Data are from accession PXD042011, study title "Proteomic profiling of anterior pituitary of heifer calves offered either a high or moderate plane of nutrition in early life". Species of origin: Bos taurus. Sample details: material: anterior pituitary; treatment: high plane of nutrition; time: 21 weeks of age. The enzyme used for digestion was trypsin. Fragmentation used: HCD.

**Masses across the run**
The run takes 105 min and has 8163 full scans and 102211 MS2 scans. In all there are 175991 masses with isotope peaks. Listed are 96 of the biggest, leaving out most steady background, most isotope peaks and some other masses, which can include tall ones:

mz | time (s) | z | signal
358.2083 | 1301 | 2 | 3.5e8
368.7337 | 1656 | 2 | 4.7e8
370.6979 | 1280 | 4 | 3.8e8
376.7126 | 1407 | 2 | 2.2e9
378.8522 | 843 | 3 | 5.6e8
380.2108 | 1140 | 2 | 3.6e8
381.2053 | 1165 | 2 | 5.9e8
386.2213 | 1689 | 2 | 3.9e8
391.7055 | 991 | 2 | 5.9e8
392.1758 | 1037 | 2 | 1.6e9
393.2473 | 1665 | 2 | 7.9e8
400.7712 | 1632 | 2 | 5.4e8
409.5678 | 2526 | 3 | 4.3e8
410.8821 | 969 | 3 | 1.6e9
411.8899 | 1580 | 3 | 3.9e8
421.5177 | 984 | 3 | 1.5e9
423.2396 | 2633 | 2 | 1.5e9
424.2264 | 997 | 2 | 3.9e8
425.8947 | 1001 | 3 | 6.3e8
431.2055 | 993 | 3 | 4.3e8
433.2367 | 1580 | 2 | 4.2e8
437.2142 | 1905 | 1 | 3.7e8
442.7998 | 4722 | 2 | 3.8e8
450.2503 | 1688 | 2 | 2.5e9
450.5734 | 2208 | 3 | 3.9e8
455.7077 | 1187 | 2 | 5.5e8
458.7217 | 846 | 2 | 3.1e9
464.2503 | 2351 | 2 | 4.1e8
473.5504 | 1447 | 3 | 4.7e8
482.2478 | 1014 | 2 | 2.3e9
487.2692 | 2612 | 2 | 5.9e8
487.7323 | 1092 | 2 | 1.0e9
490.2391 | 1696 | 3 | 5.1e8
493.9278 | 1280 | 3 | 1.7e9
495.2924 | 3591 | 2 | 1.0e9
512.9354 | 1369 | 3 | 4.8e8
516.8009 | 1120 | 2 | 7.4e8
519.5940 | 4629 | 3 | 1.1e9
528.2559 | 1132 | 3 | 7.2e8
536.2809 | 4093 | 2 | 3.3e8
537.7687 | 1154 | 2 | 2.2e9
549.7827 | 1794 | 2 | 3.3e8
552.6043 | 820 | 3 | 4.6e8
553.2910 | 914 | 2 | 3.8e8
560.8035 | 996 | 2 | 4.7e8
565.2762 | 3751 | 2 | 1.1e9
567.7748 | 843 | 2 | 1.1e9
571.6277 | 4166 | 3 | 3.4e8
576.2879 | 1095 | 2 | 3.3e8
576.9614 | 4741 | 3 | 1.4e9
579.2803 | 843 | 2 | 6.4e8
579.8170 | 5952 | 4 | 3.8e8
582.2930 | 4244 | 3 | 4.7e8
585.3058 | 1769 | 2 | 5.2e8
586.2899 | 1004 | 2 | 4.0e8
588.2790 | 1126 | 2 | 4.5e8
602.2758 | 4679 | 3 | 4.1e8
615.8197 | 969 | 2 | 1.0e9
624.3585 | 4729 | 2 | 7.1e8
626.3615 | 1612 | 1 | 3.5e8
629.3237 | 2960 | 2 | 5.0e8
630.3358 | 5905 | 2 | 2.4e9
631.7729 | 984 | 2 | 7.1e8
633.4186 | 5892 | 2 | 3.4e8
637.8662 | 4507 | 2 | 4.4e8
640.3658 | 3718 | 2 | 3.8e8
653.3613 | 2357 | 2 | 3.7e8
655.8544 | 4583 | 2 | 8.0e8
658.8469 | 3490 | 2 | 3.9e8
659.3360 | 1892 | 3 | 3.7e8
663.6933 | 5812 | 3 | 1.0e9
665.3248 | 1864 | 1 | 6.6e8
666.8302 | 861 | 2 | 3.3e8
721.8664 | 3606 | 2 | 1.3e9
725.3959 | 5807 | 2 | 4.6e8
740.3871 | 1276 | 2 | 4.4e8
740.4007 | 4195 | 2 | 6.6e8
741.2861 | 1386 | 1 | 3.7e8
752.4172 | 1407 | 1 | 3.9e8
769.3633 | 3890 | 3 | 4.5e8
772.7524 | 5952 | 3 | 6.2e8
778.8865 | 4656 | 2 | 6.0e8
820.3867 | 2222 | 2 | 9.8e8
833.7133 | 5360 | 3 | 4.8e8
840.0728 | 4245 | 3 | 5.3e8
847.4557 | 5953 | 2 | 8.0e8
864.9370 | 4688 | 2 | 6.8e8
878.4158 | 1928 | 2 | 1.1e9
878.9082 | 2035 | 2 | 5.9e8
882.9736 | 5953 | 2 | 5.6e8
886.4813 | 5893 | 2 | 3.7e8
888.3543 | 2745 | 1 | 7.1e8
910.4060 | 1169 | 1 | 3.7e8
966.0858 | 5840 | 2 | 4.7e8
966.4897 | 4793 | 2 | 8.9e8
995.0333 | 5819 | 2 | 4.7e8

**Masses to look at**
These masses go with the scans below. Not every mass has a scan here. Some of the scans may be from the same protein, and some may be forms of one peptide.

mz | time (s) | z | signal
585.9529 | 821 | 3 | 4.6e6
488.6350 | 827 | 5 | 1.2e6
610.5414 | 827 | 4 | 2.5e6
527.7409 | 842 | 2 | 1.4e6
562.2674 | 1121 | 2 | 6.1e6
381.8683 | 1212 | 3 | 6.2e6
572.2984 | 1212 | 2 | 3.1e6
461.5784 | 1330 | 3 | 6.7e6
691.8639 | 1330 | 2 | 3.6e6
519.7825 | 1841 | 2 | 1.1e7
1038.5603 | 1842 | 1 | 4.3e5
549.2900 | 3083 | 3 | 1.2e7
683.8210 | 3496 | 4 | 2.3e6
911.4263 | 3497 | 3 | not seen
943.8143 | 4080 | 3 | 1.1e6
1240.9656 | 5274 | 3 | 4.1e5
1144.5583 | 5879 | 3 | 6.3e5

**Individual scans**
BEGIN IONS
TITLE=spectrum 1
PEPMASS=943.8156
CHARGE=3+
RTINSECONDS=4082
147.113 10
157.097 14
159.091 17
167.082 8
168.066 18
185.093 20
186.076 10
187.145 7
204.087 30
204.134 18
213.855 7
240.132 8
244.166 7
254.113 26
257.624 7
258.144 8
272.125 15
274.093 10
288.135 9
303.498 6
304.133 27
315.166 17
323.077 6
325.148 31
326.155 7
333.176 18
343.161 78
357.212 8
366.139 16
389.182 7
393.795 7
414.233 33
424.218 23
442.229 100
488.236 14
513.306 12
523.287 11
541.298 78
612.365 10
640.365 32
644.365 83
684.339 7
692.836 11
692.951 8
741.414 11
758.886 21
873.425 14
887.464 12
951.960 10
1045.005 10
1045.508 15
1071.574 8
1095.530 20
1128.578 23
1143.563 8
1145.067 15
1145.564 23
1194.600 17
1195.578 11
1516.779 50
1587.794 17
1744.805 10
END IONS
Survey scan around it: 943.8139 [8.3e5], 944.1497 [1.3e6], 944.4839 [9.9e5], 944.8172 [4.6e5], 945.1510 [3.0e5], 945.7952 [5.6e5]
Marked peaks: 147.11 -> y1 +K; 204.13 -> y2 +G; 333.18 -> y3 +E; 644.37 -> y6 +PTL; 1071.57 -> y10; 1128.58 -> y11 +G; 1516.78 -> y14 +PYQ; 758.89 -> y14++; 1587.79 -> y15 +A; 887.46 -> y17++ +SV; 951.96 -> y18++ +E; 1045.01 -> y19++ +W; 1095.53 -> y20++ +T; 1145.07 -> y21++ +V; 1194.60 -> y22++ +V; 185.09 -> b2 +PS; 272.13 -> b3 +S; 343.16 -> b4 +A; 442.23 -> b5 +V; 541.30 -> b6 +V; 640.37 -> b7 +V; 741.41 -> b8 +T; 1143.56 -> b11 +WES; 315.17 -> y3-H2O; 167.08 -> b2-H2O; 254.11 -> b3-H2O; 325.15 -> b4-H2O; 424.22 -> b5-H2O; 523.29 -> b6-H2O; 157.10 -> a2; 414.23 -> a5; 513.31 -> a6; 240.13 -> int SAV-H2O; 258.14 -> int SAV; 288.14 -> int TW; 357.21 -> int SAVV; 389.18 -> int PYQ; 159.09 -> imm W; 1045.51 -> y19++ iso1; 1145.56 -> y21++ iso1
Matches:
1) PSSAVVVTWESVAPYQGPSKDPTLEGK | 0.99
From: Nidogen-1 (NID1, A6QNS6)

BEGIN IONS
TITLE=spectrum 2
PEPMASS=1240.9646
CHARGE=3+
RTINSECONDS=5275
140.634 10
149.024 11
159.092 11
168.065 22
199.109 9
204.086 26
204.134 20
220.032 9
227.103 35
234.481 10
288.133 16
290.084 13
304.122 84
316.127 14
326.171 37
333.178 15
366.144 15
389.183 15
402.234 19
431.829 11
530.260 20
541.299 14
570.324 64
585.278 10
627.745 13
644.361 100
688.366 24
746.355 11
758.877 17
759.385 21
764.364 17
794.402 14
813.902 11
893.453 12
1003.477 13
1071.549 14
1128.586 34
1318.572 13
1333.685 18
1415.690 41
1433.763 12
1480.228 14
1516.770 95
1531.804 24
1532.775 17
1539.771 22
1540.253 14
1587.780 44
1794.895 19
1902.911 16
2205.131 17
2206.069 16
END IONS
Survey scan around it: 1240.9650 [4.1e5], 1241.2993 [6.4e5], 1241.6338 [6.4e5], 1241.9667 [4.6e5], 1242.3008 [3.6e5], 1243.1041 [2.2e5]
Compared with scan 1, the neutral mass is about 891.45 Da heavier. Shared peaks include scan 1's y2, y3, y6, y11, y14, y14++ and y15. Shifted by that mass: scan 1's b5 to 1333.69 (b13 here), b7 to 1531.80 (b15 here).
Marked peaks: 204.13 -> y2 +GK; 333.18 -> y3 +E; 644.36 -> y6 +PTL; 759.39 -> y7 +D; 1071.55 -> y10 +PSK; 1128.59 -> y11 +G; 1516.77 -> y14 +PYQ; 758.88 -> y14++; 1587.78 -> y15 +A; 794.40 -> y15++; 1902.91 -> y18 +ESV; 530.26 -> b5; 764.36 -> b7 +SF; 1333.69 -> b13; 1531.80 -> b15 +VV; 2205.13 -> b21; 746.36 -> b7-H2O; 199.11 -> int PT; 227.10 -> int PE; 288.13 -> int TW; 316.13 -> int WE; 326.17 -> int PEV; 389.18 -> int PYQ; 541.30 -> int PSSAVV; 688.37 -> int PEVSFK; 159.09 -> imm W
Matches:
1) GFPEVSFKPSSAVVVTWESVAPYQGPSKDPTLEGK | 0.90
From: Nidogen-1 (NID1, A6QNS6)

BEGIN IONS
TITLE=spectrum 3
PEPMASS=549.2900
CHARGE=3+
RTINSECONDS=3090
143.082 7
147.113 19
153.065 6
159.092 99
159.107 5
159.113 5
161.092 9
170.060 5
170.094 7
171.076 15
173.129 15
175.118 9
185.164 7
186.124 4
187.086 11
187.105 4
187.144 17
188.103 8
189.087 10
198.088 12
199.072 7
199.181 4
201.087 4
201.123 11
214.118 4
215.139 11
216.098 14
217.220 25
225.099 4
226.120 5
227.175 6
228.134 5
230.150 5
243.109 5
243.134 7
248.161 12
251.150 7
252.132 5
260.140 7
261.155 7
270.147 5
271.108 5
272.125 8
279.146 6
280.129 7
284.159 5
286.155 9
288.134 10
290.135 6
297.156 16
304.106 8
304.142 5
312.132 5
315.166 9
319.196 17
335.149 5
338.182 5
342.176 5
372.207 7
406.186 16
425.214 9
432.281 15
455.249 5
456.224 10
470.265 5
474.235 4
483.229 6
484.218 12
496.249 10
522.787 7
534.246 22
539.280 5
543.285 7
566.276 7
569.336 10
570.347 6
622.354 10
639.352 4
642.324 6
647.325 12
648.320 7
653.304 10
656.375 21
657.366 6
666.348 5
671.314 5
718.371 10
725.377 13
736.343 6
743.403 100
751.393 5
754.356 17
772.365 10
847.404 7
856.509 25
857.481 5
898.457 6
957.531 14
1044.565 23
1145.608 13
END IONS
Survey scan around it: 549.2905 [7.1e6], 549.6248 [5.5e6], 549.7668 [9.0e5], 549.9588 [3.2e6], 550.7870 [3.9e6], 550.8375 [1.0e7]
Marked peaks: 147.11 -> y1 +K; 248.16 -> y2 +T; 319.20 -> y3 +A; 432.28 -> y4 +L; 569.34 -> y5 +H; 656.38 -> y6 +S; 743.40 -> y7 +S; 372.21 -> y7++; 957.53 -> y9 +TI; 1044.57 -> y10 +S; 522.79 -> y10++; 1145.61 -> y11 +T; 666.35 -> y12++ +W; 216.10 -> b2 +QS; 315.17 -> b3 +V; 230.15 -> y2-H2O; 639.35 -> y6-NH3; 470.27 -> y9-H2O++; 198.09 -> b2-H2O; 199.07 -> b2-NH3; 297.16 -> b3-H2O; 483.23 -> b4-H2O; 484.22 -> b4-NH3; 671.31 -> b6-H2O; 772.37 -> b7-H2O; 188.10 -> a2; 543.29 -> parent-H2O+++; 161.09 -> int TS-CO; 171.08 -> int TS-H2O; 173.13 -> int IS-CO; 187.14 -> int TI-CO; 189.09 -> int TS; 201.12 -> int IS; 215.14 -> int TI; 225.10 -> int SH; 251.15 -> int HL; 260.14 -> int WT-CO; 272.13 -> int TST-H2O; 286.16 -> int VW; 288.13 -> int WT; 290.14 -> int TST; 312.13 -> int SSH; 338.18 -> int SHL; 425.21 -> int ISSH; 474.24 -> int SVWT; 159.09 -> imm W
Matches:
1) QSVWTSTISSHLATK | 0.99
From: Dihydropteridine reductase (QDPR, Q3T0Z7)

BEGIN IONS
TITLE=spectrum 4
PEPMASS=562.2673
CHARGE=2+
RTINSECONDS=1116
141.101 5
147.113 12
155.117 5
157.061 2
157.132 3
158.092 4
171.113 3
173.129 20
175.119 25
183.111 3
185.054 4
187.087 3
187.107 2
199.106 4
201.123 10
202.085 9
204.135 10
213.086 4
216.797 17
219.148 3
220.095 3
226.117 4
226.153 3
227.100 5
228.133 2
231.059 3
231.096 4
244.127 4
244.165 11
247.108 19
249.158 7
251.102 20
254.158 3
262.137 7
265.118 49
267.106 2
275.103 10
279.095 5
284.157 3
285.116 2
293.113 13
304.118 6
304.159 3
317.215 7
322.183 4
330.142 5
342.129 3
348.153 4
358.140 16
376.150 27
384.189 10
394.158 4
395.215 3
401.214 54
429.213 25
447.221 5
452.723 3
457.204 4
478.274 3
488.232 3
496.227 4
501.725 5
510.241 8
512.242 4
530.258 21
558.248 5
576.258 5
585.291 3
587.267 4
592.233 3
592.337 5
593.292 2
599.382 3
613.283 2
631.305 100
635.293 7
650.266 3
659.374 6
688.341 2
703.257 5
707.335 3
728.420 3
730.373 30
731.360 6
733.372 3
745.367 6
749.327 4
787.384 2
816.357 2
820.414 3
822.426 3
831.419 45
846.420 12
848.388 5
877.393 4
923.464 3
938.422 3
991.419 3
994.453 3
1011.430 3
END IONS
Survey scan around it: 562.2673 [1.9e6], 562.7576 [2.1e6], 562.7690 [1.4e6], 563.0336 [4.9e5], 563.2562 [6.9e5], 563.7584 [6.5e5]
Marked peaks: 175.12 -> y1 +R; 304.16 -> y2 +E; 401.21 -> y3 +P; 530.26 -> y4 +E; 631.31 -> y5 +T; 730.37 -> y6 +V; 831.42 -> y7 +T; 293.11 -> b2 +EY; 394.16 -> b3 +T; 158.09 -> y1-NH3; 384.19 -> y3-NH3; 512.24 -> y4-H2O; 275.10 -> b2-H2O; 376.15 -> b3-H2O; 265.12 -> a2; 173.13 -> int TV-CO; 183.11 -> int TV-H2O; 201.12 -> int TV; 213.09 -> int TE-H2O; 231.10 -> int TE
Matches:
1) EYTVTEPER | 0.99
From: Nidogen-1 (NID1, A6QNS6)

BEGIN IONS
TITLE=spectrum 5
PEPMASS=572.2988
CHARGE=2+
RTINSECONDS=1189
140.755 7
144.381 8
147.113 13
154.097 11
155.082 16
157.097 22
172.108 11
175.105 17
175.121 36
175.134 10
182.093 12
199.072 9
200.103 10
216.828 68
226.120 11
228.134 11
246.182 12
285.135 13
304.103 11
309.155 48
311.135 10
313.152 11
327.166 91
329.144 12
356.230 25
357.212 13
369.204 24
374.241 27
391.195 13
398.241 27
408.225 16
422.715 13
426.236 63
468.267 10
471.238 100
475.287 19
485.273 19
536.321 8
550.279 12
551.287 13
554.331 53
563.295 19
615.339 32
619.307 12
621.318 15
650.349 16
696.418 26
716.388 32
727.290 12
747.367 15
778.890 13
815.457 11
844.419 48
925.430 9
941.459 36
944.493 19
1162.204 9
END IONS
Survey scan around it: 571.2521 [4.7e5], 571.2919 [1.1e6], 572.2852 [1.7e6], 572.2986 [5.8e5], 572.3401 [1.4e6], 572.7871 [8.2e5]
Marked peaks: 175.12 -> y1 +R; 369.20 -> y3 +GH; 468.27 -> y4 +V; 615.34 -> y5 +F; 716.39 -> y6 +T; 815.46 -> y7 +V; 408.23 -> y7++; 944.49 -> y8 +E; 200.10 -> b2 +QA; 329.14 -> b3 +E; 182.09 -> b2-H2O; 311.14 -> b3-H2O; 172.11 -> a2; 563.30 -> parent-H2O++
Matches:
1) QAEVTFVGHR | 0.99
From: Nidogen-1 (NID1, A6QNS6)

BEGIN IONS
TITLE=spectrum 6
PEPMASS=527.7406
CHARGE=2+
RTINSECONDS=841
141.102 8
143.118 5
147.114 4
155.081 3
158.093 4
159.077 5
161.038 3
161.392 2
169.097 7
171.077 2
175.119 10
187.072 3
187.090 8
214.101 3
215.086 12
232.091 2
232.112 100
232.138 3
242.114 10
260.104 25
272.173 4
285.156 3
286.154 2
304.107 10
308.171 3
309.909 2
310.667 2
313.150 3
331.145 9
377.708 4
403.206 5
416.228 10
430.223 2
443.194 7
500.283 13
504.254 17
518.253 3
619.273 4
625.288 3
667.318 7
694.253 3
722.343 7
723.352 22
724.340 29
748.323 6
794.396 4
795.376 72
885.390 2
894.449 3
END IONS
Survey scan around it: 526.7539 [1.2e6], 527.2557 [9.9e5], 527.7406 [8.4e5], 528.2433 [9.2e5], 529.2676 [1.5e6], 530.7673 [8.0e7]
Marked peaks: 175.12 -> y1 +R; 232.14 -> y2 +G; 403.21 -> y4 +GN; 504.25 -> y5 +T; 667.32 -> y6 +Y; 724.34 -> y7 +G; 795.38 -> y8 +A; 894.45 -> y9 +V; 260.10 -> b2 +C[Carbamidomethyl]V; 331.15 -> b3 +A; 158.09 -> y1-NH3; 232.11 -> a2; 159.08 -> int TG
Matches:
1) C[Carbamidomethyl]VAGYTGNGR | 0.99
From: Nidogen-1 (NID1, A6QNS6)

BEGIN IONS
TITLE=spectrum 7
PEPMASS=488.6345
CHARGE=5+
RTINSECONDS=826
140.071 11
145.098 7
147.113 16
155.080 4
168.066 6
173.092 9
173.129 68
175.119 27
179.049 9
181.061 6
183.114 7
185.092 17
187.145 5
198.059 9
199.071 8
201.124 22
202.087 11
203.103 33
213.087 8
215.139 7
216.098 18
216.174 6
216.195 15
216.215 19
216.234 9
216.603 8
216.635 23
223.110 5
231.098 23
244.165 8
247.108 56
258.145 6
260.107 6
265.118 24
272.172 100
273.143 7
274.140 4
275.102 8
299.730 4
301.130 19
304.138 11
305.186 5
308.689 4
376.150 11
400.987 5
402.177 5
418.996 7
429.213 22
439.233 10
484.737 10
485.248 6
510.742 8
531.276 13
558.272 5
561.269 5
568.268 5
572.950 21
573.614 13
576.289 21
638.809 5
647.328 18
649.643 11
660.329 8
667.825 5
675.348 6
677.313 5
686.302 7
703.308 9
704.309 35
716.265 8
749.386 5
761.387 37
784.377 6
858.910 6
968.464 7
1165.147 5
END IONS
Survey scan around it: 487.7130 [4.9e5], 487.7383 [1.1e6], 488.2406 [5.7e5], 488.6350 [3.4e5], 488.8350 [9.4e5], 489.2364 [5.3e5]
Marked peaks: 175.12 -> y1 +R; 439.23 -> y3 +TY; 576.29 -> y4 +H; 647.33 -> y5 +A; 784.38 -> y6 +H; 968.46 -> y8 +PS; 484.74 -> y8++; 667.83 -> y12++; 858.91 -> y15++ +PER; 572.95 -> y15+++; 649.64 -> y17+++ +TE; 558.27 -> y4-H2O; 275.10 -> b2-H2O; 376.15 -> b3-H2O; 265.12 -> a2
Matches:
1) EYTVTEPERHGTAPSHAHTYR | 0.90
From: Nidogen-1 (NID1, A6QNS6)

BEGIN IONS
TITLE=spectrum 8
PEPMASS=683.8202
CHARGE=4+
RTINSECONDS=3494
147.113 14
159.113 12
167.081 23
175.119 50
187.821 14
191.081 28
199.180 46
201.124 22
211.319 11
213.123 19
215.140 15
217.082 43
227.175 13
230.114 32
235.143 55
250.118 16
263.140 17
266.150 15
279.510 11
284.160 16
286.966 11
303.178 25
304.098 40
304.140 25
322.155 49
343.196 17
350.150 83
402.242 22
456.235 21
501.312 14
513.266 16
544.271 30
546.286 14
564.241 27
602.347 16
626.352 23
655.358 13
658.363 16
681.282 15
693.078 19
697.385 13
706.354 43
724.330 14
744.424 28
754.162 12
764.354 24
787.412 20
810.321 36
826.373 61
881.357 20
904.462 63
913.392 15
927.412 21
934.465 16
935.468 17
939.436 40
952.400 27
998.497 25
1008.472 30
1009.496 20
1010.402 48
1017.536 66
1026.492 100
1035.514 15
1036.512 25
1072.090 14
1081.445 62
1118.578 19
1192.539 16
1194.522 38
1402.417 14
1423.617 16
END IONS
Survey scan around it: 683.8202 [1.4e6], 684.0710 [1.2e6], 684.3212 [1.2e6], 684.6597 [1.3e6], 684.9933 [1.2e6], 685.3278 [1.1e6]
Marked peaks: 175.12 -> y1 +R; 303.18 -> y2 +Q; 402.24 -> y3 +V; 810.32 -> y4 +C[Glutathione]; 1010.40 -> y6 +AE; 1081.45 -> y7 +A; 1194.52 -> y8 +L; 1423.62 -> y10 +TQ; 263.14 -> b2 +VY; 826.37 -> b6; 1026.49 -> b8 +LS; 1008.47 -> b8-H2O; 235.14 -> a2; 998.50 -> a8; 266.15 -> int PSV-H2O; 284.16 -> int PSV; 343.20 -> int TQL; 513.27 -> int PSVTQ; 564.24 -> int YRED; 626.35 -> int PSVTQL
Matches:
1) VYYREDLSPSVTQLAAEC[Glutathione]VQR | 0.90
From: Nidogen-1 (NID1, A6QNS6)

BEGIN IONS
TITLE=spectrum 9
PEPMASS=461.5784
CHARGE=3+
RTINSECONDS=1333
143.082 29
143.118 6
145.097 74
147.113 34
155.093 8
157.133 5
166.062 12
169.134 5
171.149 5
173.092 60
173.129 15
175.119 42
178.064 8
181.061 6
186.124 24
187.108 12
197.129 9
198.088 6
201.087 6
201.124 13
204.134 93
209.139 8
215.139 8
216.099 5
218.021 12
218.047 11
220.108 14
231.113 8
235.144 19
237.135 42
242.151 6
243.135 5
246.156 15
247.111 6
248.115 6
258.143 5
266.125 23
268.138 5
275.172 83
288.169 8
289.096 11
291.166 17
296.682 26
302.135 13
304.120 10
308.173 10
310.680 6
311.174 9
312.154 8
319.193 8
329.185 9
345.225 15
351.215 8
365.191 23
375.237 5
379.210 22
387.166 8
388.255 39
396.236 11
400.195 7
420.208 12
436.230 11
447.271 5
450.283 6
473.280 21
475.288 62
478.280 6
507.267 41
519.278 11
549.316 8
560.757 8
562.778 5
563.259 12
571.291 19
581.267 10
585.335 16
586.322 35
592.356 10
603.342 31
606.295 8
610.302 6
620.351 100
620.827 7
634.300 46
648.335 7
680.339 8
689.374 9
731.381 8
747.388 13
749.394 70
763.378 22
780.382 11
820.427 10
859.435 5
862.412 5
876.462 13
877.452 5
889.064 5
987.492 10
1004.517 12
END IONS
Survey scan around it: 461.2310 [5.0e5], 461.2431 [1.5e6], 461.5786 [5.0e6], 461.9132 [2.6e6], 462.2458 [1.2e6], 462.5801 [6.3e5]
Marked peaks: 147.11 -> y1 +K; 204.13 -> y2 +G; 275.17 -> y3 +A; 388.26 -> y4 +L; 475.29 -> y5 +S; 603.34 -> y6 +Q; 763.38 -> y7 +C[Carbamidomethyl]; 876.46 -> y8 +L; 1004.52 -> y9 +Q; 571.29 -> y10++ +H; 620.83 -> y11++ +V; 143.08 -> b2 +AA; 242.15 -> b3 +V; 379.21 -> b4 +H; 507.27 -> b5 +Q; 620.35 -> b6 +L; 310.68 -> b6++; 780.38 -> b7 +C[Carbamidomethyl]; 186.12 -> y2-H2O; 187.11 -> y2-NH3; 258.14 -> y3-NH3; 585.34 -> y6-H2O; 586.32 -> y6-NH3; 859.44 -> y8-NH3; 987.49 -> y9-NH3; 562.78 -> y10-NH3++; 610.30 -> b12-NH3++; 351.22 -> a4; 592.36 -> a6; 173.13 -> int SL-CO; 198.09 -> int QS-H2O; 201.12 -> int SL; 209.14 -> int VH-CO; 216.10 -> int QS; 237.14 -> int VH; 266.13 -> int HQ; 289.10 -> int C[Carbamidomethyl]Q; 308.17 -> int AVH; 311.17 -> int QSL-H2O; 329.19 -> int QSL; 365.19 -> int VHQ; 436.23 -> int AVHQ; 478.28 -> int VHQL
Matches:
1) AAVHQLC[Carbamidomethyl]QSLAGK | 0.99
From: Dihydropteridine reductase (QDPR, Q3T0Z7)
Probable co-eluting peptide: TAEFQVAR, 2+, precursor 461.24. Ions: 173.09 -> b2; 175.12 -> y1; 246.16 -> y2; 302.14 -> b3; 345.23 -> y3; 473.28 -> y4; 749.39 -> y6; 820.43 -> y7

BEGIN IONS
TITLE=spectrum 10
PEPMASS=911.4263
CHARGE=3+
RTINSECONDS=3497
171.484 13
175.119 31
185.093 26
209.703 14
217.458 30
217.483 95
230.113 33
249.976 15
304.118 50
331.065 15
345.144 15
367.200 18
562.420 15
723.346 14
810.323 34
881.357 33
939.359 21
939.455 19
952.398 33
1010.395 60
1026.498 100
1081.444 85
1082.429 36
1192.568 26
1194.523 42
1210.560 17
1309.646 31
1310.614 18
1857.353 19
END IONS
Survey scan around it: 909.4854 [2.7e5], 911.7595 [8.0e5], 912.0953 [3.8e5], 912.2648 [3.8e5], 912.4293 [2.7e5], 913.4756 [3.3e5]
Same neutral mass as scan 8, at another charge and at about the same time. Shared peaks include scan 8's b8, y1, y4, y6, y7 and y8.
Marked peaks: 175.12 -> y1 +R; 810.32 -> y4 +C[Glutathione]VQ; 939.36 -> y5 +E; 1010.40 -> y6 +A; 1081.44 -> y7 +A; 1194.52 -> y8 +L; 939.46 -> b7; 1026.50 -> b8 +S; 1210.56 -> b10 +PS; 1309.65 -> b11 +V; 1192.57 -> b10-H2O; 185.09 -> int SP; 230.11 -> int TQ
Matches:
1) VYYREDLSPSVTQLAAEC[Glutathione]VQR | 0.85
From: Nidogen-1 (NID1, A6QNS6)

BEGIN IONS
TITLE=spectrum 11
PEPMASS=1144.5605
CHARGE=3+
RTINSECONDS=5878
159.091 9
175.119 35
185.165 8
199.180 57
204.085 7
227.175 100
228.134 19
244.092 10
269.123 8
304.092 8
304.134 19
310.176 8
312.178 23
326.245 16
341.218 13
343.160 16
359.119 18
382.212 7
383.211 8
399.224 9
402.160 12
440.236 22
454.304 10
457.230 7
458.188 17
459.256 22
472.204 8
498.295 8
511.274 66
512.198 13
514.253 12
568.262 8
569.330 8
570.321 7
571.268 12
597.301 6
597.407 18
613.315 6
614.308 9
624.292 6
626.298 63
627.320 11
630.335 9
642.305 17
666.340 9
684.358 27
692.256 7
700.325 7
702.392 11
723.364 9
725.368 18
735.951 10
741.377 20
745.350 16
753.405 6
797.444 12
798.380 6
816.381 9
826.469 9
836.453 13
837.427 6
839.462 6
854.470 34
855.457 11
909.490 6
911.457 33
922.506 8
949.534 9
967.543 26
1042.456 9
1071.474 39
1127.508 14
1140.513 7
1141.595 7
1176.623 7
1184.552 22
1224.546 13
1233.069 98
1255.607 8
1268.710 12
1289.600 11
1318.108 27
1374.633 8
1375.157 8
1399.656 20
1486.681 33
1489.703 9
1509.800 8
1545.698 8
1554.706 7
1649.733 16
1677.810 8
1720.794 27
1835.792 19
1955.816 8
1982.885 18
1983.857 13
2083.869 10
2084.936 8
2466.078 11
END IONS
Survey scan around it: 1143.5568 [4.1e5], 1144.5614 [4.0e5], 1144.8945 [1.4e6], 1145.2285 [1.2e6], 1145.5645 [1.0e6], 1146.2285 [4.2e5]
Marked peaks: 175.12 -> y1 +R; 312.18 -> y2 +H; 383.21 -> y3 +A; 440.24 -> y4 +G; 511.27 -> y5 +A; 626.30 -> y6 +D; 725.37 -> y7 +V; 911.46 -> y8 +W; 1071.47 -> y9 +C[Carbamidomethyl]; 1184.55 -> y10 +L; 1399.66 -> y12 +SQ; 700.33 -> y12++; 1486.68 -> y13 +S; 1649.73 -> y14 +Y; 1720.79 -> y15 +A; 1835.79 -> y16 +D; 1982.89 -> y17 +F; 1042.46 -> y18++ +T; 1127.51 -> y20++ +GL; 1233.07 -> y22++ +PN; 1289.60 -> y23++ +L; 1318.11 -> y24++ +G; 1489.70 -> y27++ +DDL; 227.18 -> b2 +IL; 326.25 -> b3 +V; 454.30 -> b4 +Q; 569.33 -> b5 +D; 684.36 -> b6 +D; 797.44 -> b7 +L; 854.47 -> b8 +G; 967.54 -> b9 +L; 816.38 -> y14-H2O++; 1224.55 -> y22-NH3++; 666.34 -> b6-H2O; 836.45 -> b8-H2O; 837.43 -> b8-NH3; 949.53 -> b9-H2O; 199.18 -> a2; 826.47 -> a8; 228.13 -> int VQ; 244.09 -> int QD; 269.12 -> int PNG; 341.22 -> int LVQ; 343.16 -> int VQD; 359.12 -> int QDD; 399.22 -> int DLGL; 458.19 -> int VQDD; 472.20 -> int QDDL; 159.09 -> imm W
Matches:
1) ILVQDDLGLPNGLTFDAYSSQLC[Carbamidomethyl]WVDAGAHR | 0.99
From: Nidogen-1 (NID1, A6QNS6)

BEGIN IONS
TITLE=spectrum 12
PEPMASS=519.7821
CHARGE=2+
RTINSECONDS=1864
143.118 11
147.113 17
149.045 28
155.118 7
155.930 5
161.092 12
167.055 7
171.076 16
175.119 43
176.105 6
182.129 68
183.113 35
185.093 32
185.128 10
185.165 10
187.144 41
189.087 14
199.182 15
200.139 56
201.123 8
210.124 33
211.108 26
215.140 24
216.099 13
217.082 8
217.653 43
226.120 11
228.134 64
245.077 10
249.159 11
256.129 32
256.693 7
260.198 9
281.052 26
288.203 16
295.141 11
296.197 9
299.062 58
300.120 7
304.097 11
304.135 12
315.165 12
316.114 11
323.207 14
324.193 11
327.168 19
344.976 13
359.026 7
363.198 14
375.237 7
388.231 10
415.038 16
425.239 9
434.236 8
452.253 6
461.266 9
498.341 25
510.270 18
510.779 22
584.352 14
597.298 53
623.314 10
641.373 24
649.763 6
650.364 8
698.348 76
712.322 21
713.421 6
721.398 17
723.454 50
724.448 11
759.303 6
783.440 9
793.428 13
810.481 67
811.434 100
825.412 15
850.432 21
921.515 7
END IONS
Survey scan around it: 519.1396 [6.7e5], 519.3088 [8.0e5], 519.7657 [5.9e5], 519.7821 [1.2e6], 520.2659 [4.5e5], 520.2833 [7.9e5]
Marked peaks: 175.12 -> y1 +R; 363.20 -> y3 +ST; 510.27 -> y4 +F; 597.30 -> y5 +S; 698.35 -> y6 +T; 811.43 -> y7 +I; 228.13 -> b2 +QV; 210.12 -> b2-H2O; 211.11 -> b2-NH3; 323.21 -> b3-H2O; 324.19 -> b3-NH3; 425.24 -> b4-NH3; 200.14 -> a2; 510.78 -> parent-H2O++
Matches:
1) QVITSFSTR | 0.99
From: Nidogen-1 (NID1, A6QNS6)

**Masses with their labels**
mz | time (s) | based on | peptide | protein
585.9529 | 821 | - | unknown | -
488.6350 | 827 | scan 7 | EYTVTEPERHGTAPSHAHTYR | NID1
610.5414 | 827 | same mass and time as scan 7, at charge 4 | EYTVTEPERHGTAPSHAHTYR | NID1
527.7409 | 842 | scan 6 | C[Carbamidomethyl]VAGYTGNGR | NID1
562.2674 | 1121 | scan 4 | EYTVTEPER | NID1
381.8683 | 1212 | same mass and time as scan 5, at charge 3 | QAEVTFVGHR | NID1
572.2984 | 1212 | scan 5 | QAEVTFVGHR | NID1
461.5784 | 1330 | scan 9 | AAVHQLC[Carbamidomethyl]QSLAGK | QDPR
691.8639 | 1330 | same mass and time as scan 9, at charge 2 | AAVHQLC[Carbamidomethyl]QSLAGK | QDPR
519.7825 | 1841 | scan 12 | QVITSFSTR | NID1
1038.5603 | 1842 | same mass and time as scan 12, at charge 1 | QVITSFSTR | NID1
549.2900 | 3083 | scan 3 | QSVWTSTISSHLATK | QDPR
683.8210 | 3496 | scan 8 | VYYREDLSPSVTQLAAEC[Glutathione]VQR | NID1
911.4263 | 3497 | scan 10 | VYYREDLSPSVTQLAAEC[Glutathione]VQR | NID1
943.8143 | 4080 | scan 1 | PSSAVVVTWESVAPYQGPSKDPTLEGK | NID1
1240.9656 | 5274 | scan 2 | GFPEVSFKPSSAVVVTWESVAPYQGPSKDPTLEGK | NID1
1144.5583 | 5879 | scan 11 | ILVQDDLGLPNGLTFDAYSSQLC[Carbamidomethyl]WVDAGAHR | NID1

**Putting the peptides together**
- Scans 1, 2, 4, 5, 6, 7, 8, 10, 11 and 12: 9 peptides of Nidogen-1 (NID1, A6QNS6). These scans cover residues 120-175, 411-420, 516-525, 576-605 and 1096-1126 of its 1241 residues.
- Scans 3 and 9: 2 peptides of Dihydropteridine reductase (QDPR, Q3T0Z7). These scans cover residues 108-122 and 153-165 of its 242 residues.